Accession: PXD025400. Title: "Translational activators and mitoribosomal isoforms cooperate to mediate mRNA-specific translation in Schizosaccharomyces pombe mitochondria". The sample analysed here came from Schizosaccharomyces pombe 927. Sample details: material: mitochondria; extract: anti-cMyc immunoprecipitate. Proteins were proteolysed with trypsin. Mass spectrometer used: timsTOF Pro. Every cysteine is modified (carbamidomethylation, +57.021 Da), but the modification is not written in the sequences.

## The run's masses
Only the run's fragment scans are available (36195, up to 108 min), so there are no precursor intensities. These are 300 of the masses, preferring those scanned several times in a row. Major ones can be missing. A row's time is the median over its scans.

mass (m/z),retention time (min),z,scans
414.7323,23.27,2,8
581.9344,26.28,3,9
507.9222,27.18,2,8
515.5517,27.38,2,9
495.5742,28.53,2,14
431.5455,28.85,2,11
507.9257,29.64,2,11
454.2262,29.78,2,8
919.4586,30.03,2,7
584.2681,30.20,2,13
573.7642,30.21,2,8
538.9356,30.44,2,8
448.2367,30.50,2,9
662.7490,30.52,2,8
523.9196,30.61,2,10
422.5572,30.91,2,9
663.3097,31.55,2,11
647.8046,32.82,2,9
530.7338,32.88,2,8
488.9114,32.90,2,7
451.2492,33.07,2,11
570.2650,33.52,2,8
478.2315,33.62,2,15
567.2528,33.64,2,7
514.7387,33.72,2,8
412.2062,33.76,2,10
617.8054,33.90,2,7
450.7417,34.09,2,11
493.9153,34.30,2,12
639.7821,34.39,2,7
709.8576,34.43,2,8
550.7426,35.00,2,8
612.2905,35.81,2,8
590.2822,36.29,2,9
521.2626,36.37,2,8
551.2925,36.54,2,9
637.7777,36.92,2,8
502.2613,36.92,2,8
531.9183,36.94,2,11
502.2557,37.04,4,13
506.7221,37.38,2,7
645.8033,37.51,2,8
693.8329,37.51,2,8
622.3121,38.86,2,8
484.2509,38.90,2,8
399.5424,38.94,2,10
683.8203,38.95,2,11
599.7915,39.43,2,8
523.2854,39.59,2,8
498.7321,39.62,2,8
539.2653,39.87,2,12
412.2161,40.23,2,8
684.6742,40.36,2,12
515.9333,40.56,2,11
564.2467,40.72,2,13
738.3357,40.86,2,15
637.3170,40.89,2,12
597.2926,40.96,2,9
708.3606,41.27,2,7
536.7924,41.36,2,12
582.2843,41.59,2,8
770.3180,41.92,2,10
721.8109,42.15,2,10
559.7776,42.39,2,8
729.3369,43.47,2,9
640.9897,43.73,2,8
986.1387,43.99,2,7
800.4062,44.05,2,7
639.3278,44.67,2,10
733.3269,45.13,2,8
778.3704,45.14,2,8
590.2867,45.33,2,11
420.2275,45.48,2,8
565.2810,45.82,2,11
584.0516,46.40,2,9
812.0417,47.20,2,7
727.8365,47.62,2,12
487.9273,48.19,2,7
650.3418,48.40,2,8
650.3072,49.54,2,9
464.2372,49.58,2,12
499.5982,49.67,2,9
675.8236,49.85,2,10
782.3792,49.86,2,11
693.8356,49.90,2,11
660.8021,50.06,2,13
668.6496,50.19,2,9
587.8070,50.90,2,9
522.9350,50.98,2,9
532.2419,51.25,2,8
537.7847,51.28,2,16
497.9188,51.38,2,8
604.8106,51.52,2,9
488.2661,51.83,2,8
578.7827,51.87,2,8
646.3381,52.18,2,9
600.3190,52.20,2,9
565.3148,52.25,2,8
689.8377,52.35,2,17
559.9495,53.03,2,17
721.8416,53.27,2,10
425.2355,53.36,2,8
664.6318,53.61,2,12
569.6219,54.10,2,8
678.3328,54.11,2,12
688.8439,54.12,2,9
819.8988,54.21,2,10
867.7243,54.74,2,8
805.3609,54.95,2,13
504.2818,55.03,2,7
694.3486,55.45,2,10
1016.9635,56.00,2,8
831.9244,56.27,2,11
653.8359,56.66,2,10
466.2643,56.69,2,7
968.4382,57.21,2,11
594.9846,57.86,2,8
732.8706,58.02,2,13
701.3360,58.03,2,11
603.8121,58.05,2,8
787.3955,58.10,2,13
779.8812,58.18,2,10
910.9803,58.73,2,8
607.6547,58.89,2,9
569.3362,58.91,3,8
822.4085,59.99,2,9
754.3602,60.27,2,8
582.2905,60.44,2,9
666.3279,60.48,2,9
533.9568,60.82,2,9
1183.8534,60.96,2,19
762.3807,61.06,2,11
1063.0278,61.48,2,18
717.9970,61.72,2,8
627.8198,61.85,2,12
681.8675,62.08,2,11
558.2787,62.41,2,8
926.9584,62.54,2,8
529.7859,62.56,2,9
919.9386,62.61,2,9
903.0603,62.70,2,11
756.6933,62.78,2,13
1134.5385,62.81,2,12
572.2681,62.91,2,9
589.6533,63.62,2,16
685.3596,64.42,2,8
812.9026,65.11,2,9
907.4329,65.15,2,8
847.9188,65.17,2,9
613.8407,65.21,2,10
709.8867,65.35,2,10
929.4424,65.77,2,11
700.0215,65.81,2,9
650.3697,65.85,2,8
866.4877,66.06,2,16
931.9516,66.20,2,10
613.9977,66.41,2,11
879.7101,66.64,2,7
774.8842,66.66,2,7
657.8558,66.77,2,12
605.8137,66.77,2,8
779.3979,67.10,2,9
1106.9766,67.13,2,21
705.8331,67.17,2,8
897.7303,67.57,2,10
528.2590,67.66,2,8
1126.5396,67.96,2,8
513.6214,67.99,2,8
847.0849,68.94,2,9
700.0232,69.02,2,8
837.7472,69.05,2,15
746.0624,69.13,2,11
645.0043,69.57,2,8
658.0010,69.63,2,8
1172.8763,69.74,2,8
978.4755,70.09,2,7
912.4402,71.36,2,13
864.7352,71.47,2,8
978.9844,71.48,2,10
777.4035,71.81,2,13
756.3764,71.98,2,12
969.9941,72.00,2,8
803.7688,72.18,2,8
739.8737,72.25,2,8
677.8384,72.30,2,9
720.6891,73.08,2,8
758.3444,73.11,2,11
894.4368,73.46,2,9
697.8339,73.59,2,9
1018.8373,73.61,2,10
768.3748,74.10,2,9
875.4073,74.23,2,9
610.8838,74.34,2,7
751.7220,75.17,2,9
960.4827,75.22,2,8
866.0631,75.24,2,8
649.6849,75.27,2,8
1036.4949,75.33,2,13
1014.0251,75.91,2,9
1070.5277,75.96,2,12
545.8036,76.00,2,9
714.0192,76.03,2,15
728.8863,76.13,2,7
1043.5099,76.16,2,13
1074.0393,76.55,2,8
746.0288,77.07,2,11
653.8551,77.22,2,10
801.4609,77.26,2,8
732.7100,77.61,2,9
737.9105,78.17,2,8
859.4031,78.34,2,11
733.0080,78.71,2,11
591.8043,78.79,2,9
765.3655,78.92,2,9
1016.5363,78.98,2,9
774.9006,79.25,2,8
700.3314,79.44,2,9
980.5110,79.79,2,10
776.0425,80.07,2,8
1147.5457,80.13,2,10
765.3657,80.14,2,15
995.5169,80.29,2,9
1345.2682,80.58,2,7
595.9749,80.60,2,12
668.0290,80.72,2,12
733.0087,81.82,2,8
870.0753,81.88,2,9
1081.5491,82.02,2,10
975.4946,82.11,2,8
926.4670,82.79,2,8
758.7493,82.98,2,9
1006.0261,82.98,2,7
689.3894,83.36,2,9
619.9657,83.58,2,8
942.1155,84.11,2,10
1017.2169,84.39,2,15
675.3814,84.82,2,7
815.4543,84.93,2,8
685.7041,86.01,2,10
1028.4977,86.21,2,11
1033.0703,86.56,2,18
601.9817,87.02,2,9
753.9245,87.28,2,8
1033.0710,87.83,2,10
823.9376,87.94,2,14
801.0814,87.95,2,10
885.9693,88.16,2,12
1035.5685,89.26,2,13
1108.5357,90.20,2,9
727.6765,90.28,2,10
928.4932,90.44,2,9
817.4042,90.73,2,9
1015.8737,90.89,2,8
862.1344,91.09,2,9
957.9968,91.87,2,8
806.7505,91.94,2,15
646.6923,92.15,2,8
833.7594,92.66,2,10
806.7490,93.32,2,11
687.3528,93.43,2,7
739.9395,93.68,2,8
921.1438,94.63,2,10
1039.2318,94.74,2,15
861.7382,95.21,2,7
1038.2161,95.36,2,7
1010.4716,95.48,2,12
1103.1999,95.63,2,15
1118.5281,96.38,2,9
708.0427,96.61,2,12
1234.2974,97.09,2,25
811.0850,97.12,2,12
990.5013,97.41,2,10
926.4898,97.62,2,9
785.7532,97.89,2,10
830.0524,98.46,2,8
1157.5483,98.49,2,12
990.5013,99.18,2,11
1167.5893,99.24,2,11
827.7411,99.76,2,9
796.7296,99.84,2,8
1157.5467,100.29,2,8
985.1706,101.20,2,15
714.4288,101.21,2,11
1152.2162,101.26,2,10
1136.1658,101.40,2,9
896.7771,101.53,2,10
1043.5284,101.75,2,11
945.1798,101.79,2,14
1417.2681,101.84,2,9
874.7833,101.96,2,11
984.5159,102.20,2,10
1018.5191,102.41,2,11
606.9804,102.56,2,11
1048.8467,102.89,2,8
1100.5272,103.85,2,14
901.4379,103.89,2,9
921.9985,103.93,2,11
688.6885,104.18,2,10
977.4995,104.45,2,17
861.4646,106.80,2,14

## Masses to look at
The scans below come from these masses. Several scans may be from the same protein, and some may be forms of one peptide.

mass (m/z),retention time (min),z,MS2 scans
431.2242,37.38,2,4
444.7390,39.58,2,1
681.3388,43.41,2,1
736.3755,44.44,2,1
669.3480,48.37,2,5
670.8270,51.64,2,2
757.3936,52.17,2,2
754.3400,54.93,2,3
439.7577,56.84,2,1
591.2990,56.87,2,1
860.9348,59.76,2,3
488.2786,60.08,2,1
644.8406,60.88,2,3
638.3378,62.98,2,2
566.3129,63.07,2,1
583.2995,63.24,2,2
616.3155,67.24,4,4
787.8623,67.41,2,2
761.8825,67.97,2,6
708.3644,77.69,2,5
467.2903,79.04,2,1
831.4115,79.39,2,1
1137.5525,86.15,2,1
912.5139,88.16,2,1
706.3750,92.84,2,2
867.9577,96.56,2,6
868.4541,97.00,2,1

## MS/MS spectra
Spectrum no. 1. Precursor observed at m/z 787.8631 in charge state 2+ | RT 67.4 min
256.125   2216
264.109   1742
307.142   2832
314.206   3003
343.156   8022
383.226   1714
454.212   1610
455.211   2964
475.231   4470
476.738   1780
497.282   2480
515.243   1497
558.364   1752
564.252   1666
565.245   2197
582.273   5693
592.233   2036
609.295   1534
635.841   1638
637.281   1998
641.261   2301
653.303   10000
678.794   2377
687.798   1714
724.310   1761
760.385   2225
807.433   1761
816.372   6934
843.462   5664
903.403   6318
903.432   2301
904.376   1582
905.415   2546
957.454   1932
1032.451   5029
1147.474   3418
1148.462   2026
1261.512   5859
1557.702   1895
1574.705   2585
Peptide candidates:
* SLLNDESYAQFCK, 99%
Marked peaks: 653.303 y5, 816.372 y6, 903.403 y7, 1261.512 y10, 582.273 y4, 1032.451 y8, 1147.474 y9, 314.206 b3, 307.142 y2, 1574.705 precursor, 678.794 y11-H2O²⁺, 565.245 y4-NH3, 687.798 y11²⁺, 454.212 y3

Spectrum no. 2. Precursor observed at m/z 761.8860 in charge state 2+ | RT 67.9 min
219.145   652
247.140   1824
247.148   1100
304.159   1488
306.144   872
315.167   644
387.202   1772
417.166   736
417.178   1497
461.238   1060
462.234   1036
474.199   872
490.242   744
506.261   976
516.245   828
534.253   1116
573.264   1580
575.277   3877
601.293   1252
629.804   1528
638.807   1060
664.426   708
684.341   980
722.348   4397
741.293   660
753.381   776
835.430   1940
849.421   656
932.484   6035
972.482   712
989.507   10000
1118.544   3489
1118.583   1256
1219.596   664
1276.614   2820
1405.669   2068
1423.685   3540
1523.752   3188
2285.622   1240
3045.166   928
Peptide candidates:
* VFGTEGPLFNEQGK, 99%
Marked peaks: 989.507 y9, 932.484 y8, 722.348 y6, 575.277 y5, 1423.685 y13, 1118.544 y10, 1276.614 y12, 1405.669 y13-H2O, 835.430 y7, 247.140 b2, 387.202 b4-H2O, 573.264 b6-H2O, 629.804 y12-H2O²⁺, 601.293 y11-H2O²⁺, 534.253 b5, 461.238 y4, 638.807 y12²⁺, 506.261 a5, 306.144 internal FGT, 516.245 b5-H2O, 972.482 y9-NH3, 1219.596 y11, 315.167 y3-NH3

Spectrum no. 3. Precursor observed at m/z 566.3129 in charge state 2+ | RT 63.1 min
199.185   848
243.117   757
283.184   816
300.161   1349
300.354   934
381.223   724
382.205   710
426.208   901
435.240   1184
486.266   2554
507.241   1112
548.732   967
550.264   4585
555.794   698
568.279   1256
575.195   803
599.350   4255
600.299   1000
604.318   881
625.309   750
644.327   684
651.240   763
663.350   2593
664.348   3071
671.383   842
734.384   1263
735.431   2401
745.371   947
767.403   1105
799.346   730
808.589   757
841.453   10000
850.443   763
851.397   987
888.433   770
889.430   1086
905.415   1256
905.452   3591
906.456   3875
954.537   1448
Peptide candidates:
* LLGNAIDLM(ox)R, 99%
Marked peaks: 841.453 y8-CH4SO, 550.264 y4, 599.350 y5-CH4SO, 906.456 y8 13C, 905.452 y8, 663.350 y5, 486.266 y4-CH4SO, 954.537 y9-CH4SO, 734.384 y6, 435.240 y3, 888.433 y8-NH3

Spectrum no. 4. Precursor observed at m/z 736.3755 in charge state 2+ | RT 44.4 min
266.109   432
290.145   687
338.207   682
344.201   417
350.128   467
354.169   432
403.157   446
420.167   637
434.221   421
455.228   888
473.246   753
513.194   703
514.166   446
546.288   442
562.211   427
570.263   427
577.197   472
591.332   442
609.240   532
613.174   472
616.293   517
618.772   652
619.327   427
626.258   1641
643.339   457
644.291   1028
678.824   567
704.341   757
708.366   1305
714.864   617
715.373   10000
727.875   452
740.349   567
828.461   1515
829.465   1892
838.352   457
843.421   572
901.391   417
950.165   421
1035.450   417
Peptide candidates:
* ASEDQIIPQQTNK, 60%
Marked peaks: 715.373 y6, 828.461 y7, 644.291 b6, 455.228 internal PQQT, 513.194 b5-H2O, 740.349 b7-NH3, 616.293 a6

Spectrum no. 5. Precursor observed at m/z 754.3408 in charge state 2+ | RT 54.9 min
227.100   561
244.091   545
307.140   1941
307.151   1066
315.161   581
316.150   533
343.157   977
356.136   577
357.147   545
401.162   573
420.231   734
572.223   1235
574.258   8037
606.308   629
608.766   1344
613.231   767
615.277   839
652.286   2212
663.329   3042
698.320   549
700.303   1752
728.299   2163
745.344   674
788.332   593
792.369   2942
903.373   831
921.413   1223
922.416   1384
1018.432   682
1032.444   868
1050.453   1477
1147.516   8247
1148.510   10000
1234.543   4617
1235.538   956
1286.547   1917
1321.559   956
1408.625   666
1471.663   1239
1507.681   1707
Peptide candidates:
* VSSSPEEEGWICK, 99%
Marked peaks: 1148.510 y9 13C, 1147.516 y9, 574.258 y9²⁺, 1234.543 y10, 663.329 y5, 792.369 y6, 652.286 y11-H2O²⁺, 307.140 y2, 1507.681 precursor, 1050.453 y8, 922.416 y7 13C, 608.766 y10-H2O²⁺, 921.413 y7, 343.157 b4-H2O, 1235.538 y10 13C, 1321.559 y11, 1032.444 y8-H2O, 420.231 y3, 745.344 precursor-H2O²⁺, 1408.625 y12, 606.308 y4

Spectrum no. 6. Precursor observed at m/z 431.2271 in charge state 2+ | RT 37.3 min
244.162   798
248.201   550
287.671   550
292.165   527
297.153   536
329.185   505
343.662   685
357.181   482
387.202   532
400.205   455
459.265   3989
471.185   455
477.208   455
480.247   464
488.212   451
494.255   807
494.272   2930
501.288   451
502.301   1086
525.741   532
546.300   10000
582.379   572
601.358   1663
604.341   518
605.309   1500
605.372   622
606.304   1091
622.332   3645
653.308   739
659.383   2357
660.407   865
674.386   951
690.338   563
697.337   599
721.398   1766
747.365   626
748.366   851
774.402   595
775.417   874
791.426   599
Peptide candidates:
* SDLSGLNR, 95%
Marked peaks: 546.300 y5, 459.265 y4, 659.383 y6, 774.402 y7

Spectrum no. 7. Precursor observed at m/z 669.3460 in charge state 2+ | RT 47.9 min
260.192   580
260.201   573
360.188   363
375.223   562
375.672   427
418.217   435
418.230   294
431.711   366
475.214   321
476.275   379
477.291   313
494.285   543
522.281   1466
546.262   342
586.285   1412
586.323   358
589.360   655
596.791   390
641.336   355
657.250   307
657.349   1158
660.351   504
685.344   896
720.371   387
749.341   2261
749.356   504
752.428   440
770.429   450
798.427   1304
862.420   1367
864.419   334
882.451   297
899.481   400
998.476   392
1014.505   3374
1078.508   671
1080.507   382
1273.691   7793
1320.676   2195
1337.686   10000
Peptide candidates:
* RM(ox)PNAYLTDLK, 99%
Marked peaks: 1014.505 b9-CH4SO, 749.341 b6, 522.281 b5-CH4SO, 586.285 b5, 862.420 b7, 798.427 b7-CH4SO, 685.344 b6-CH4SO, 1078.508 b9, 589.360 y5, 260.201 y2, 375.223 y3, 660.351 precursor-H2O²⁺, 752.428 y6, 899.481 b8-CH4SO, 476.275 y4, 431.711 b7²⁺

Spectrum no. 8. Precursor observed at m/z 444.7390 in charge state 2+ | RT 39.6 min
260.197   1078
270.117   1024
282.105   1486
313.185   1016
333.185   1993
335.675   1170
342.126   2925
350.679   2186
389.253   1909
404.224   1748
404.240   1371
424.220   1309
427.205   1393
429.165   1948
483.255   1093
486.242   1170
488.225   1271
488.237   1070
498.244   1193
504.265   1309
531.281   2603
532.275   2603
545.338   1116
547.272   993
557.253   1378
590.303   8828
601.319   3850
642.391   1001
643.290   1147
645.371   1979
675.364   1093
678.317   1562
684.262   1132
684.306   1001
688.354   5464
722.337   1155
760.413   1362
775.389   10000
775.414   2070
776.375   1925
Peptide candidates:
* LSSPDELK, 99%
Marked peaks: 775.389 y7, 688.354 y6, 601.319 y5, 429.165 internal SPDE, 504.265 y4, 335.675 y6-H2O²⁺, 260.197 y2

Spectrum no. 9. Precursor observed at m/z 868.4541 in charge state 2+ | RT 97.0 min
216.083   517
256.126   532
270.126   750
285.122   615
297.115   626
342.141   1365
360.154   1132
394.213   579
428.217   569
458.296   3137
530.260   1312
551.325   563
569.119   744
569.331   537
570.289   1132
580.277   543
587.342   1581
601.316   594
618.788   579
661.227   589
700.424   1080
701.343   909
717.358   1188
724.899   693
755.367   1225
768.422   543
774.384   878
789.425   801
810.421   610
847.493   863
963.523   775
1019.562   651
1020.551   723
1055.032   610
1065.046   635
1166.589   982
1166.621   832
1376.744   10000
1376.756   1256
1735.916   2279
Peptide candidates:
* GSGSAPLFGN(deam)FLEPLTK, 98%
Marked peaks: 1376.744 y12, 458.296 y4, 587.342 y5, 342.141 b5-H2O, 530.260 internal PLFGN(deam), 717.358 b8, 360.154 b5, 570.289 b7, 700.424 y6, 774.384 b9, 847.493 y7, 1166.621 y10, 569.331 y5-H2O

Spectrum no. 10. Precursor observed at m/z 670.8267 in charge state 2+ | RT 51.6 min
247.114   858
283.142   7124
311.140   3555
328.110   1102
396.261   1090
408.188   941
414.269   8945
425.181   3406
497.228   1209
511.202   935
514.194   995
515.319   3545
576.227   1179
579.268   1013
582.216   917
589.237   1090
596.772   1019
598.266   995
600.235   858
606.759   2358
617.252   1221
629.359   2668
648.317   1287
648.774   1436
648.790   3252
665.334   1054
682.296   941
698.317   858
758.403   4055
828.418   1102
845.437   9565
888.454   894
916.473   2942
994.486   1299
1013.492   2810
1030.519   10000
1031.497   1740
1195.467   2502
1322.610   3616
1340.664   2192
Peptide candidates:
* FYNASENTPLGK, 99%
Marked peaks: 1030.519 y10, 845.437 y8, 414.269 y4, 283.142 a2, 758.403 y7, 311.140 b2, 515.319 y5, 425.181 b3, 916.473 y9, 1013.492 y10-NH3, 629.359 y6, 828.418 y8-NH3, 396.261 y4-H2O

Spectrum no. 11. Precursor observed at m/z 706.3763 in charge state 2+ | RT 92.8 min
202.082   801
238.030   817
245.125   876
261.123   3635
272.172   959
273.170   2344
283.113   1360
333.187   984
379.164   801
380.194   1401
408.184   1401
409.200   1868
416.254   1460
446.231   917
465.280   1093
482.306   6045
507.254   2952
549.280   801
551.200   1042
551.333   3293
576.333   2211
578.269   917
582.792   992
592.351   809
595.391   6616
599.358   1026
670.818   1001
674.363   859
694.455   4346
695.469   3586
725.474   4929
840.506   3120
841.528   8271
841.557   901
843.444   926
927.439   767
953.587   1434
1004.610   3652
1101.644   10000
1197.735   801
Peptide candidates:
* M(ox)YPYFVLPLPR, 99%
Marked peaks: 1101.644 y9, 841.528 y7, 595.391 y5, 482.306 y4, 694.455 y6, 1004.610 y8, 261.123 internal YP, 551.333 y9²⁺, 283.113 a2, 465.280 y4-NH3, 272.172 y2

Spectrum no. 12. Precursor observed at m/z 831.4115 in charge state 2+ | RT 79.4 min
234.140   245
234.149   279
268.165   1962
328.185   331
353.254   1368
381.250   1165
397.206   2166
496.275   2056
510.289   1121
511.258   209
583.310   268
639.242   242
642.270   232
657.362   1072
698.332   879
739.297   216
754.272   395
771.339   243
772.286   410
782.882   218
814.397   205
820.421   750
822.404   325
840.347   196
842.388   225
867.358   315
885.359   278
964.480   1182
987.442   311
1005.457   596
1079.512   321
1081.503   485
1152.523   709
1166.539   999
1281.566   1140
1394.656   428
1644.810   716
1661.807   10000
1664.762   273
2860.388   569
Peptide candidates:
* AFSLDNTSSRSVSYK, 40%
Marked peaks: 1661.807 precursor, 397.206 y3, 496.275 y4, 1166.539 b11, 822.404 precursor-H2O²⁺, 1079.512 b10, 583.310 y5

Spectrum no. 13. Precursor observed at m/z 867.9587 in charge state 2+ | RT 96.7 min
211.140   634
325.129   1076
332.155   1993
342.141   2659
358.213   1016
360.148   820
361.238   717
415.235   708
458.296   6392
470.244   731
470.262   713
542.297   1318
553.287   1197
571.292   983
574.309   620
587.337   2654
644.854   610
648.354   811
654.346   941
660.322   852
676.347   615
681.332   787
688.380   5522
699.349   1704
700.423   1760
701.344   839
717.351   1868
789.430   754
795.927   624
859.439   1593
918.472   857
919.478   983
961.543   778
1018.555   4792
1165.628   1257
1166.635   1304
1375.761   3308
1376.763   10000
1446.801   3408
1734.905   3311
Against scan 9, this peptide measures about 0.99 Da lighter. Recurring here: scan 9's b5, b8, y4, y5 and y6. Shifted by that mass: that scan's y10 to 1165.628, y12 to 1375.761.
Peptide candidates:
* GSGSAPLFGNFLEPLTK, 99%
Marked peaks: 458.296 y4, 688.380 y12²⁺, 1018.555 y9, 1446.801 y13, 1734.905 precursor, 1375.761 y12, 342.141 b5-H2O, 587.337 y5, 332.155 a5, 717.351 b8, 700.423 y6, 699.349 b8-H2O, 859.439 precursor-NH3²⁺, 1166.635 y10 13C, 1165.628 y10, 358.213 internal PLF, 360.148 b5, 961.543 y8, 361.238 y3, 415.235 internal PLFG, 795.927 y15²⁺, 574.309 y10-H2O²⁺, 676.347 internal PLFGNF

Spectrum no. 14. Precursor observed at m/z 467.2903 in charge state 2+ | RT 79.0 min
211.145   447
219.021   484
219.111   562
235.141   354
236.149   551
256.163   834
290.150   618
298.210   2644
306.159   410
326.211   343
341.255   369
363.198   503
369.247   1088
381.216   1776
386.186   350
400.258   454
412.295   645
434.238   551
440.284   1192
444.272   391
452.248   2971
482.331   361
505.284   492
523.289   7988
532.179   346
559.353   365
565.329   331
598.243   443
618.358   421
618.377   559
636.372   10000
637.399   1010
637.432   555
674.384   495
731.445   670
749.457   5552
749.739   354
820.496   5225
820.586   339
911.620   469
Peptide candidates:
* LALLAAFSK, 99%
Marked peaks: 636.372 y6, 523.289 y5, 749.457 y7, 820.496 y8, 452.248 y4, 298.210 b3, 381.216 y3, 369.247 internal ALLA, 256.163 internal LAA, 731.445 y7-H2O, 290.150 internal AAF, 219.111 internal AF, 434.238 y4-H2O, 363.198 y3-H2O, 505.284 y5-H2O, 618.358 y6-H2O, 482.331 b5

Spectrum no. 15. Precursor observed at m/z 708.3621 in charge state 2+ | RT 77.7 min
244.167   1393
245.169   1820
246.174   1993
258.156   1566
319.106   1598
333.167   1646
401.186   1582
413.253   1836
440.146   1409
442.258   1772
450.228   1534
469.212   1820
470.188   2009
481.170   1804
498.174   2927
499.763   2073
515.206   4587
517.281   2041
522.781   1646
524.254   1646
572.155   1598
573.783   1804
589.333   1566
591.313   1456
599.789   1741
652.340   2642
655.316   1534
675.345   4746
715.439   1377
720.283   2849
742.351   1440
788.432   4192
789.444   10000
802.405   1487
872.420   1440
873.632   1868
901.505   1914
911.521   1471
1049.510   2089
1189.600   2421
Peptide candidates:
* NIGDDILSACIPK, 90%
Marked peaks: 675.345 y6, 515.206 b5, 788.432 y7, 498.174 b5-NH3, 499.763 y9-H2O²⁺, 517.281 y4, 901.505 y8, 442.258 y8-H2O²⁺, 319.106 internal SAC, 244.167 y2

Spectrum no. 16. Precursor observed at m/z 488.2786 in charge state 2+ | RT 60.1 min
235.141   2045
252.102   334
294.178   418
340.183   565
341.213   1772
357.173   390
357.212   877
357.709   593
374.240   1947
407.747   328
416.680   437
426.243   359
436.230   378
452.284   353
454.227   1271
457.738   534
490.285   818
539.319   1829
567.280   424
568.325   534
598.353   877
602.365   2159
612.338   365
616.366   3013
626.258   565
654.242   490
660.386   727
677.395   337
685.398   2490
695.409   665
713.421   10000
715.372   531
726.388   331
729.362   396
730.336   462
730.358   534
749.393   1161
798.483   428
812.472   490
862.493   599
Peptide candidates:
* YVPELGGLK, 99%
Marked peaks: 713.421 y7, 616.366 y6, 235.141 a2, 374.240 y4, 454.227 internal PELGG, 357.212 y7²⁺, 598.353 y6-H2O, 695.409 y7-H2O

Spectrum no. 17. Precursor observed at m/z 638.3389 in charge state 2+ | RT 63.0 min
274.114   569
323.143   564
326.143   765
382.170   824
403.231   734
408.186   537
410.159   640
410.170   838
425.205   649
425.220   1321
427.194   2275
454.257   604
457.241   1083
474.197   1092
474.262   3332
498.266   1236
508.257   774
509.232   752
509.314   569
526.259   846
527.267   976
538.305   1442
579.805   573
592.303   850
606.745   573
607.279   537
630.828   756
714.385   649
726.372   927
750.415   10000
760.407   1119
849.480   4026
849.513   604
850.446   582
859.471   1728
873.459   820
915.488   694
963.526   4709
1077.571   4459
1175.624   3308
Peptide candidates:
* TPNNVIYALDR, 99%
Marked peaks: 750.415 y6, 963.526 y8, 1077.571 y9, 849.480 y7, 427.194 b4, 498.266 a5, 457.241 y4-NH3, 526.259 b5, 410.170 b4-NH3, 508.257 b5-H2O, 509.232 b5-NH3, 403.231 y3

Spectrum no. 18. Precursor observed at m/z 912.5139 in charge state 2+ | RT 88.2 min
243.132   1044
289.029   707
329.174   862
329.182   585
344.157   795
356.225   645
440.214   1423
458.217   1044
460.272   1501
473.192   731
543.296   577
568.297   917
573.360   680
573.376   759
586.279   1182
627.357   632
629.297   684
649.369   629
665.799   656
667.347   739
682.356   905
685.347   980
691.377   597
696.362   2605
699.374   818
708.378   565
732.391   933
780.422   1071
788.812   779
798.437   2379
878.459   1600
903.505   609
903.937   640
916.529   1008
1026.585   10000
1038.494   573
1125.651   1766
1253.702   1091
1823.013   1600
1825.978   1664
Peptide candidates:
* IEISQQVPENLIELAK, 90%
Marked peaks: 1026.585 y9, 798.437 b7, 1125.651 y10, 878.459 b8-NH3, 460.272 y4, 440.214 internal VPEN, 1253.702 y11, 780.422 b7-H2O, 243.132 b2, 699.374 b6, 344.157 internal SQQ, 573.360 y5, 627.357 y11²⁺, 903.505 precursor-H2O²⁺, 691.377 y12²⁺, 329.182 internal ISQ

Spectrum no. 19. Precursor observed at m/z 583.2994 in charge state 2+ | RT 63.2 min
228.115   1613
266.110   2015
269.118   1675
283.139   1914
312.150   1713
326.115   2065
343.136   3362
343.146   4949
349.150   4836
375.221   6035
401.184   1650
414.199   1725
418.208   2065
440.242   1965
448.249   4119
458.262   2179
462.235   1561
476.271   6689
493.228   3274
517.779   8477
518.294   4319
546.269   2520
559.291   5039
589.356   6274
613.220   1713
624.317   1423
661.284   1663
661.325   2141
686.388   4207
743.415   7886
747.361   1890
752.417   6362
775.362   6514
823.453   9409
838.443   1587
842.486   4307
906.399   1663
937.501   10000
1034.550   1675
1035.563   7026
Compared with scan 7, this peptide measures about 172.09 Da lighter. Shared peaks include scan 7's y3, y4, y5 and y6. Shifted by that mass: that scan's b9 to 906.399 (b8 here).
Peptide candidates:
* MPNAYLTDLK, 99%
Marked peaks: 937.501 y8, 823.453 y7, 517.779 y9²⁺, 476.271 y4, 752.417 y6, 589.356 y5, 375.221 y3, 343.146 b3, 349.150 internal NAY, 493.228 internal YLTD, 458.262 y4-H2O, 326.115 b3-NH3, 283.139 internal PNA, 1034.550 y9, 906.399 b8, 462.235 internal NAYL

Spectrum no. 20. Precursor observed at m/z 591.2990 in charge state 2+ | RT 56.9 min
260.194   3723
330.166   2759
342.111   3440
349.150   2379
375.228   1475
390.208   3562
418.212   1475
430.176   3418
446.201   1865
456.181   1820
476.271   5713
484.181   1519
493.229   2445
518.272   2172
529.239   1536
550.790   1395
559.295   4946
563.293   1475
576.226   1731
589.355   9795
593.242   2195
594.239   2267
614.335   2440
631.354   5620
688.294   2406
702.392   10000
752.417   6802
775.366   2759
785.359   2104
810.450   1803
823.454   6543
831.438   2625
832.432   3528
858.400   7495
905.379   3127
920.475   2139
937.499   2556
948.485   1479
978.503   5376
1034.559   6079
Compared with scan 19, the neutral mass is about 16.00 Da heavier. Shared peaks include that scan's y3, y4, y5, y6, y7, y8 and y9.
Peptide candidates:
* M(ox)PNAYLTDLK, 99%
Marked peaks: 589.355 y5, 858.400 b8-CH4SO, 752.417 y6, 823.454 y7, 1034.559 y9, 476.271 y4, 559.295 precursor-CH4SO²⁺, 260.194 y2, 342.111 b3-NH3, 430.176 b4, 905.379 b8-NH3, 330.166 internal LTD, 937.499 y8, 493.229 internal YLTD, 349.150 internal NAY, 593.242 b5, 920.475 y8-NH3, 446.201 internal PNAY, 529.239 b5-CH4SO, 375.228 y3
Apparently also in the isolation window: AMFEALQSQR (2+, m/z 590.79): 390.208 y3, 518.272 y4, 631.354 y5, 702.392 y6, 978.503 y8

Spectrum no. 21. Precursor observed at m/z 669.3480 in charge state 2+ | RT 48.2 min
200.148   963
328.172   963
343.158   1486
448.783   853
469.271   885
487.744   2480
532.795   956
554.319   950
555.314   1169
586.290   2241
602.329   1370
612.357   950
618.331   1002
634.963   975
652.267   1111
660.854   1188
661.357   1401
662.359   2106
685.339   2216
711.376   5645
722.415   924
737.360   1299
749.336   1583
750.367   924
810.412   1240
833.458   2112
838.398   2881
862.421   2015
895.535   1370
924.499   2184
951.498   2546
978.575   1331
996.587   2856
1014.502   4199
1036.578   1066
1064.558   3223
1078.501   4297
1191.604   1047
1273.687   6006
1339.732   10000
Same precursor as scan 7 and at about the same time. Recurring here: scan 7's b6, b7 and b9.
Peptide candidates:
* RM(ox)PNAYLTDLK, 90%
Marked peaks: 1078.501 b9, 1014.502 b9-CH4SO, 685.339 b6-CH4SO, 862.421 b7, 749.336 b6, 1191.604 b10

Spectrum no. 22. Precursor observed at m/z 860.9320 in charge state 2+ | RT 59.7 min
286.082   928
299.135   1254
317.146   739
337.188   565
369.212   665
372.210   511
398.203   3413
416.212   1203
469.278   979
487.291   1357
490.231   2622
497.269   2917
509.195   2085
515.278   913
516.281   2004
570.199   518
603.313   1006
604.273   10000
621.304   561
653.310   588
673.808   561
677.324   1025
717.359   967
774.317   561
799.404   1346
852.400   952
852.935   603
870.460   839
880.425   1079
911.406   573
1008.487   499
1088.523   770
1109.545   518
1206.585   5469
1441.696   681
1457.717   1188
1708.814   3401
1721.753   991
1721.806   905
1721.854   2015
Peptide candidates:
* VTGGTVPTQYIPACEK, 90%
Marked peaks: 604.273 y5, 1206.585 y10, 398.203 b5-H2O, 497.269 b6-H2O, 490.231 internal PTQY, 487.291 a6, 416.212 b5, 880.425 y7, 603.313 internal PTQYI, 717.359 y6, 515.278 b6, 317.146 internal TGGT, 1109.545 y9, 1008.487 y8

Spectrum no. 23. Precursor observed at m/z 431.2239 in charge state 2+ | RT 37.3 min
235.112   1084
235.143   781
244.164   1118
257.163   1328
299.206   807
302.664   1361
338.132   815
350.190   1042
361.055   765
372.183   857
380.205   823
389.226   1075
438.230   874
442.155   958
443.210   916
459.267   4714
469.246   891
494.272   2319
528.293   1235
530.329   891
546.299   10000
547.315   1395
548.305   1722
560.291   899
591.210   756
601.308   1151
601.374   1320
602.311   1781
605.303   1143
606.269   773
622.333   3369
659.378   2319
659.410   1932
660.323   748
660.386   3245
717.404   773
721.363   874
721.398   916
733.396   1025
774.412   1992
Same precursor as scan 6 and at about the same time. Shared peaks include that scan's y4, y5, y6 and y7.
Peptide candidates:
* SDLSGLNR, 99%
Marked peaks: 546.299 y5, 459.267 y4, 659.378 y6, 774.412 y7, 528.293 y5-H2O

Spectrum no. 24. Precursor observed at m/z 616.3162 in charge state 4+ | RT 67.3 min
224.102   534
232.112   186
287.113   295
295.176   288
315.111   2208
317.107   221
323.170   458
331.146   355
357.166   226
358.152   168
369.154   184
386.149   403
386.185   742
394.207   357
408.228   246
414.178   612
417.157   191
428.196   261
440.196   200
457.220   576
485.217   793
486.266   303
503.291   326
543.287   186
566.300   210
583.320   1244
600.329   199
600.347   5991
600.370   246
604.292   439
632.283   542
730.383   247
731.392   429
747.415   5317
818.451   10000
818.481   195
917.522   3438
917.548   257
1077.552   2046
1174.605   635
Peptide candidates: unidentified
Some peaks fit a peptide that may have been co-isolated: GPCVAFPNLTR (2+, m/z 616.32): 315.111 b3, 414.178 b4, 485.217 b5, 503.291 y4, 600.347 y5, 632.283 b6, 747.415 y6, 818.451 y7, 917.522 y8, 1077.552 y9, 1174.605 y10

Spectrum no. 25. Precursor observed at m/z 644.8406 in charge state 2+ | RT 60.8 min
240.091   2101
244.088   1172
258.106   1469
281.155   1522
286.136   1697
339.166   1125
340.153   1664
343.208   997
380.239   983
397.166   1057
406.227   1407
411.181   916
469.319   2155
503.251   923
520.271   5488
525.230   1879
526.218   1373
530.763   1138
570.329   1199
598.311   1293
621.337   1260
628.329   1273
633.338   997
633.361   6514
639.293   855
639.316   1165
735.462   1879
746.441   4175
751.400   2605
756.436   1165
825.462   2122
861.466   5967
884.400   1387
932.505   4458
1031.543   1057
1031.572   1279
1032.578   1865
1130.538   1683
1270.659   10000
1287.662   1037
Peptide candidates:
* QEVADILNATSK, 99%
Marked peaks: 633.361 y6, 861.466 y8, 520.271 y5, 932.505 y9, 746.441 y7, 751.400 b7-H2O, 525.230 b5-H2O, 340.153 b3-NH3, 258.106 b2, 406.227 y4, 526.218 b5-NH3, 1031.572 y10, 339.166 b3-H2O, 503.251 y5-NH3, 411.181 b4-NH3, 639.293 b6-NH3

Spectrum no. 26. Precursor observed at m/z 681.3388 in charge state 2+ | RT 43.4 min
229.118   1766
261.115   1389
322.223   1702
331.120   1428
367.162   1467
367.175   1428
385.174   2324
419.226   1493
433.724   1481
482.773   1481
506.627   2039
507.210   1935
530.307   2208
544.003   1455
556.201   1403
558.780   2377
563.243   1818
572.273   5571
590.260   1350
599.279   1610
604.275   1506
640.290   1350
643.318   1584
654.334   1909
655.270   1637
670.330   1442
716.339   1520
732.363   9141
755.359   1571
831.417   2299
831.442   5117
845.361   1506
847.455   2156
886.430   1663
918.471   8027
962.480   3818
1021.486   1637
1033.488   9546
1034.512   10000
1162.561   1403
Peptide candidates:
* SLQDSVNQESVR, 90%
Marked peaks: 1033.488 y9, 732.363 y6, 918.471 y8, 572.273 y10-H2O²⁺, 831.442 y7

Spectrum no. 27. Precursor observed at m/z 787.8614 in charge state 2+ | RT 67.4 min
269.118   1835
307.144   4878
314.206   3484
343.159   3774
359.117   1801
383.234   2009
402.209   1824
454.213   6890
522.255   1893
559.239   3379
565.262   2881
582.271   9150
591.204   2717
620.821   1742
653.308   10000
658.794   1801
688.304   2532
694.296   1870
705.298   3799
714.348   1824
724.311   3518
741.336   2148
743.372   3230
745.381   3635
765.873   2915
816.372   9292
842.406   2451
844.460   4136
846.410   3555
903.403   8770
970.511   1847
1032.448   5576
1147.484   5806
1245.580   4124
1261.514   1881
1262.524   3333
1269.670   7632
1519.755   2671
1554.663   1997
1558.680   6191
Same precursor as scan 1 and at about the same time. The peaks in common include scan 1's y2, y3, y4, y5, y6, y7, y8 and y10.
Peptide candidates:
* SLLNDESYAQFCK, 99%
Marked peaks: 653.308 y5, 816.372 y6, 582.271 y4, 903.403 y7, 454.213 y3, 1032.448 y8, 307.144 y2, 343.159 internal LND, 314.206 b3, 741.336 b7-H2O, 1261.514 y10, 359.117 internal NDE

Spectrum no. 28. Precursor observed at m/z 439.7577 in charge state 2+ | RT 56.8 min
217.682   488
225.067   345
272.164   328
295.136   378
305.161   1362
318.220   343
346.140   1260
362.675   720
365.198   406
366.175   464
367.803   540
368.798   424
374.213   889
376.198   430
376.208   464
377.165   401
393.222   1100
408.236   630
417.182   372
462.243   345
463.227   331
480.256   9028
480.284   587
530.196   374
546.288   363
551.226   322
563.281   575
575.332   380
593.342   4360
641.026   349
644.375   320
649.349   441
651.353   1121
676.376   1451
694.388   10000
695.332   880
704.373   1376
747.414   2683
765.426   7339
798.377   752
Peptide candidates:
* LATISAFR, 99%
Marked peaks: 694.388 y6, 480.256 y4, 765.426 y7, 593.342 y5, 747.414 y7-H2O, 676.376 y6-H2O, 305.161 y2-NH3, 393.222 y3, 374.213 y7-H2O²⁺, 376.198 y3-NH3, 575.332 y5-H2O, 462.243 y4-H2O, 463.227 y4-NH3

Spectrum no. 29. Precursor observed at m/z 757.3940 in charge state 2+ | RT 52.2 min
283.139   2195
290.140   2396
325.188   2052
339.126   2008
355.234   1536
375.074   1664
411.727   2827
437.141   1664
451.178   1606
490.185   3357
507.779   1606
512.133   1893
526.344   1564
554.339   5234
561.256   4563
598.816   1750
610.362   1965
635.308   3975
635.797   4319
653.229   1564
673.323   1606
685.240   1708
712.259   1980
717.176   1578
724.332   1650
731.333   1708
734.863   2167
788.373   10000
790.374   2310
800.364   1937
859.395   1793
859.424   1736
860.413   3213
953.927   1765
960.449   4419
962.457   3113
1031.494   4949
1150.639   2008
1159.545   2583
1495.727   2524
Peptide candidates:
* LIQQATAPENLCR, 90%
Marked peaks: 788.373 y6, 554.339 b5, 1031.494 y9, 960.449 y8, 635.797 y11-NH3²⁺, 635.308 y11-H2O²⁺, 1159.545 y10, 859.395 y7, 355.234 b3

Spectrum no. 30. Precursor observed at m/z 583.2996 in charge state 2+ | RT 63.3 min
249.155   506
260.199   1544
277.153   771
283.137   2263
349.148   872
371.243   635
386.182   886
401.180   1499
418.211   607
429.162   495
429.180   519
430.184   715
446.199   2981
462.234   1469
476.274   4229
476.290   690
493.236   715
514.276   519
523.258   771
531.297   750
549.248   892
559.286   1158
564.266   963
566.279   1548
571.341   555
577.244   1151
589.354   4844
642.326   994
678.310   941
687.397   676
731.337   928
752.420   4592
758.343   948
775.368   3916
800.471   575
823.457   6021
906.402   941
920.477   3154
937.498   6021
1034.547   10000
The same precursor as scan 19 and at about the same time. The peaks in common include that scan's b8, y4, y5, y6, y7, y8 and y9.
Peptide candidates:
* MPNAYLTDLK, 99%
Marked peaks: 1034.547 y9, 823.457 y7, 937.498 y8, 589.354 y5, 752.420 y6, 476.274 y4, 920.477 y8-NH3, 260.199 y2, 462.234 internal NAYL, 559.286 internal PNAYL, 577.244 b5, 906.402 b8, 549.248 a5, 349.148 internal NAY, 277.153 internal YL, 571.341 y5-H2O

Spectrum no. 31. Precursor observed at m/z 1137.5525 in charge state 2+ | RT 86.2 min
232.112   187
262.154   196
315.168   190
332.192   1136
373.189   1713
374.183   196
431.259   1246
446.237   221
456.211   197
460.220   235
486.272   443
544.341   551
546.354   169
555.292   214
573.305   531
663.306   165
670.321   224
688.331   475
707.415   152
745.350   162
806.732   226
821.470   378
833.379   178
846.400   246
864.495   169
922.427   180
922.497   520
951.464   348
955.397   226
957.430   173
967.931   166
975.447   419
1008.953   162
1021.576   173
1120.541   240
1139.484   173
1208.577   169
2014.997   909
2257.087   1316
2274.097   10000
Peptide candidates:
* CVILSDGTEYDVTNYLVANK, 99%
Marked peaks: 2274.097 precursor, 373.189 b3, 431.259 y4, 332.192 y3, 2014.997 y18, 544.341 y5, 573.305 b5, 922.497 y8, 688.331 b6, 486.272 b4, 975.447 b9, 951.464 y17²⁺, 846.400 b8, 670.321 b6-H2O, 555.292 b5-H2O, 315.168 y3-NH3, 232.112 a2, 957.430 b9-H2O, 1021.576 y9, 745.350 b7, 707.415 y6

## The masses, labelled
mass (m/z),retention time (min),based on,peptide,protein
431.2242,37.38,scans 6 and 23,SDLSGLNR,atp11
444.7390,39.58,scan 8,LSSPDELK,gcv3
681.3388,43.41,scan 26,SLQDSVNQESVR,tor1
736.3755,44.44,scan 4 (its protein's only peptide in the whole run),ASEDQIIPQQTNK (uncertain),"mug161, if the peptide is right (rests on one peptide)"
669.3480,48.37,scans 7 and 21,RM(ox)PNAYLTDLK,scs7
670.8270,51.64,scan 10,FYNASENTPLGK,atp11
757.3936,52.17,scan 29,LIQQATAPENLCR,tor1
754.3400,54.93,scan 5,VSSSPEEEGWICK,gcv3
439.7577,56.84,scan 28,LATISAFR,mef1
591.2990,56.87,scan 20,M(ox)PNAYLTDLK,scs7
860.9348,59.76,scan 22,VTGGTVPTQYIPACEK,mef1
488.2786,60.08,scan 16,YVPELGGLK,cgs1
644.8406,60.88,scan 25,QEVADILNATSK,scs7
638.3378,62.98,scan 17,TPNNVIYALDR,cgs1
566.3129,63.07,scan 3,LLGNAIDLM(ox)R,cgs1
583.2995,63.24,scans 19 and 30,MPNAYLTDLK,scs7
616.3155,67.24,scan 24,unassigned,-
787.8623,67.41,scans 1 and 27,SLLNDESYAQFCK,gcv3
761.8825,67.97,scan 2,VFGTEGPLFNEQGK,scs7
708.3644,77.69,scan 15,NIGDDILSACIPK,atp11
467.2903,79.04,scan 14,LALLAAFSK,atp11
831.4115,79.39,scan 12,AFSLDNTSSRSVSYK (only a guess),"tor1, if the peptide is right"
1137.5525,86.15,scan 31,CVILSDGTEYDVTNYLVANK,scs7
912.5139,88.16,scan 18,IEISQQVPENLIELAK,mef1
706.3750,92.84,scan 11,M(ox)YPYFVLPLPR,atp11
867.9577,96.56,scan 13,GSGSAPLFGNFLEPLTK,scs7
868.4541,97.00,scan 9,GSGSAPLFGN(deam)FLEPLTK,scs7

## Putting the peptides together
- Scans 1, 5, 8 and 27: 3 peptides of Putative glycine cleavage system H protein, mitochondrial (gcv3, Q9HDV9). These scans cover residues 128-140 and 143-163 of its 169 residues.
- Scans 2, 7, 9, 13, 19, 20, 21, 25, 30 and 31: 6 peptides of Ceramide very long chain fatty acid hydroxylase scs7 (scs7, O13846). These scans cover residues 9-28, 40-51, 139-155, 293-303 and 328-341 of its 347 residues.
- Scans 3, 16 and 17: 3 peptides of cAMP-dependent protein kinase regulatory subunit (cgs1, P36600). These scans cover residues 79-87, 241-251 and 376-385 of its 412 residues.
- Scans 6, 10, 11, 14, 15 and 23: 5 peptides of Protein atp11, mitochondrial (atp11, P87127). These scans cover residues 101-108, 131-143, 155-165, 247-258 and 261-269 of its 286 residues.
- Scans 18, 22 and 28: 3 peptides of Elongation factor G, mitochondrial (mef1, Q9USZ1). These scans cover residues 264-279, 602-617 and 657-664 of its 770 residues.
- Scans 26 and 29: 2 peptides of Serine/threonine-protein kinase tor1 (tor1, O14356). These scans cover residues 1619-1630 and 2314-2326 of its 2335 residues. Scan 12 may belong here too.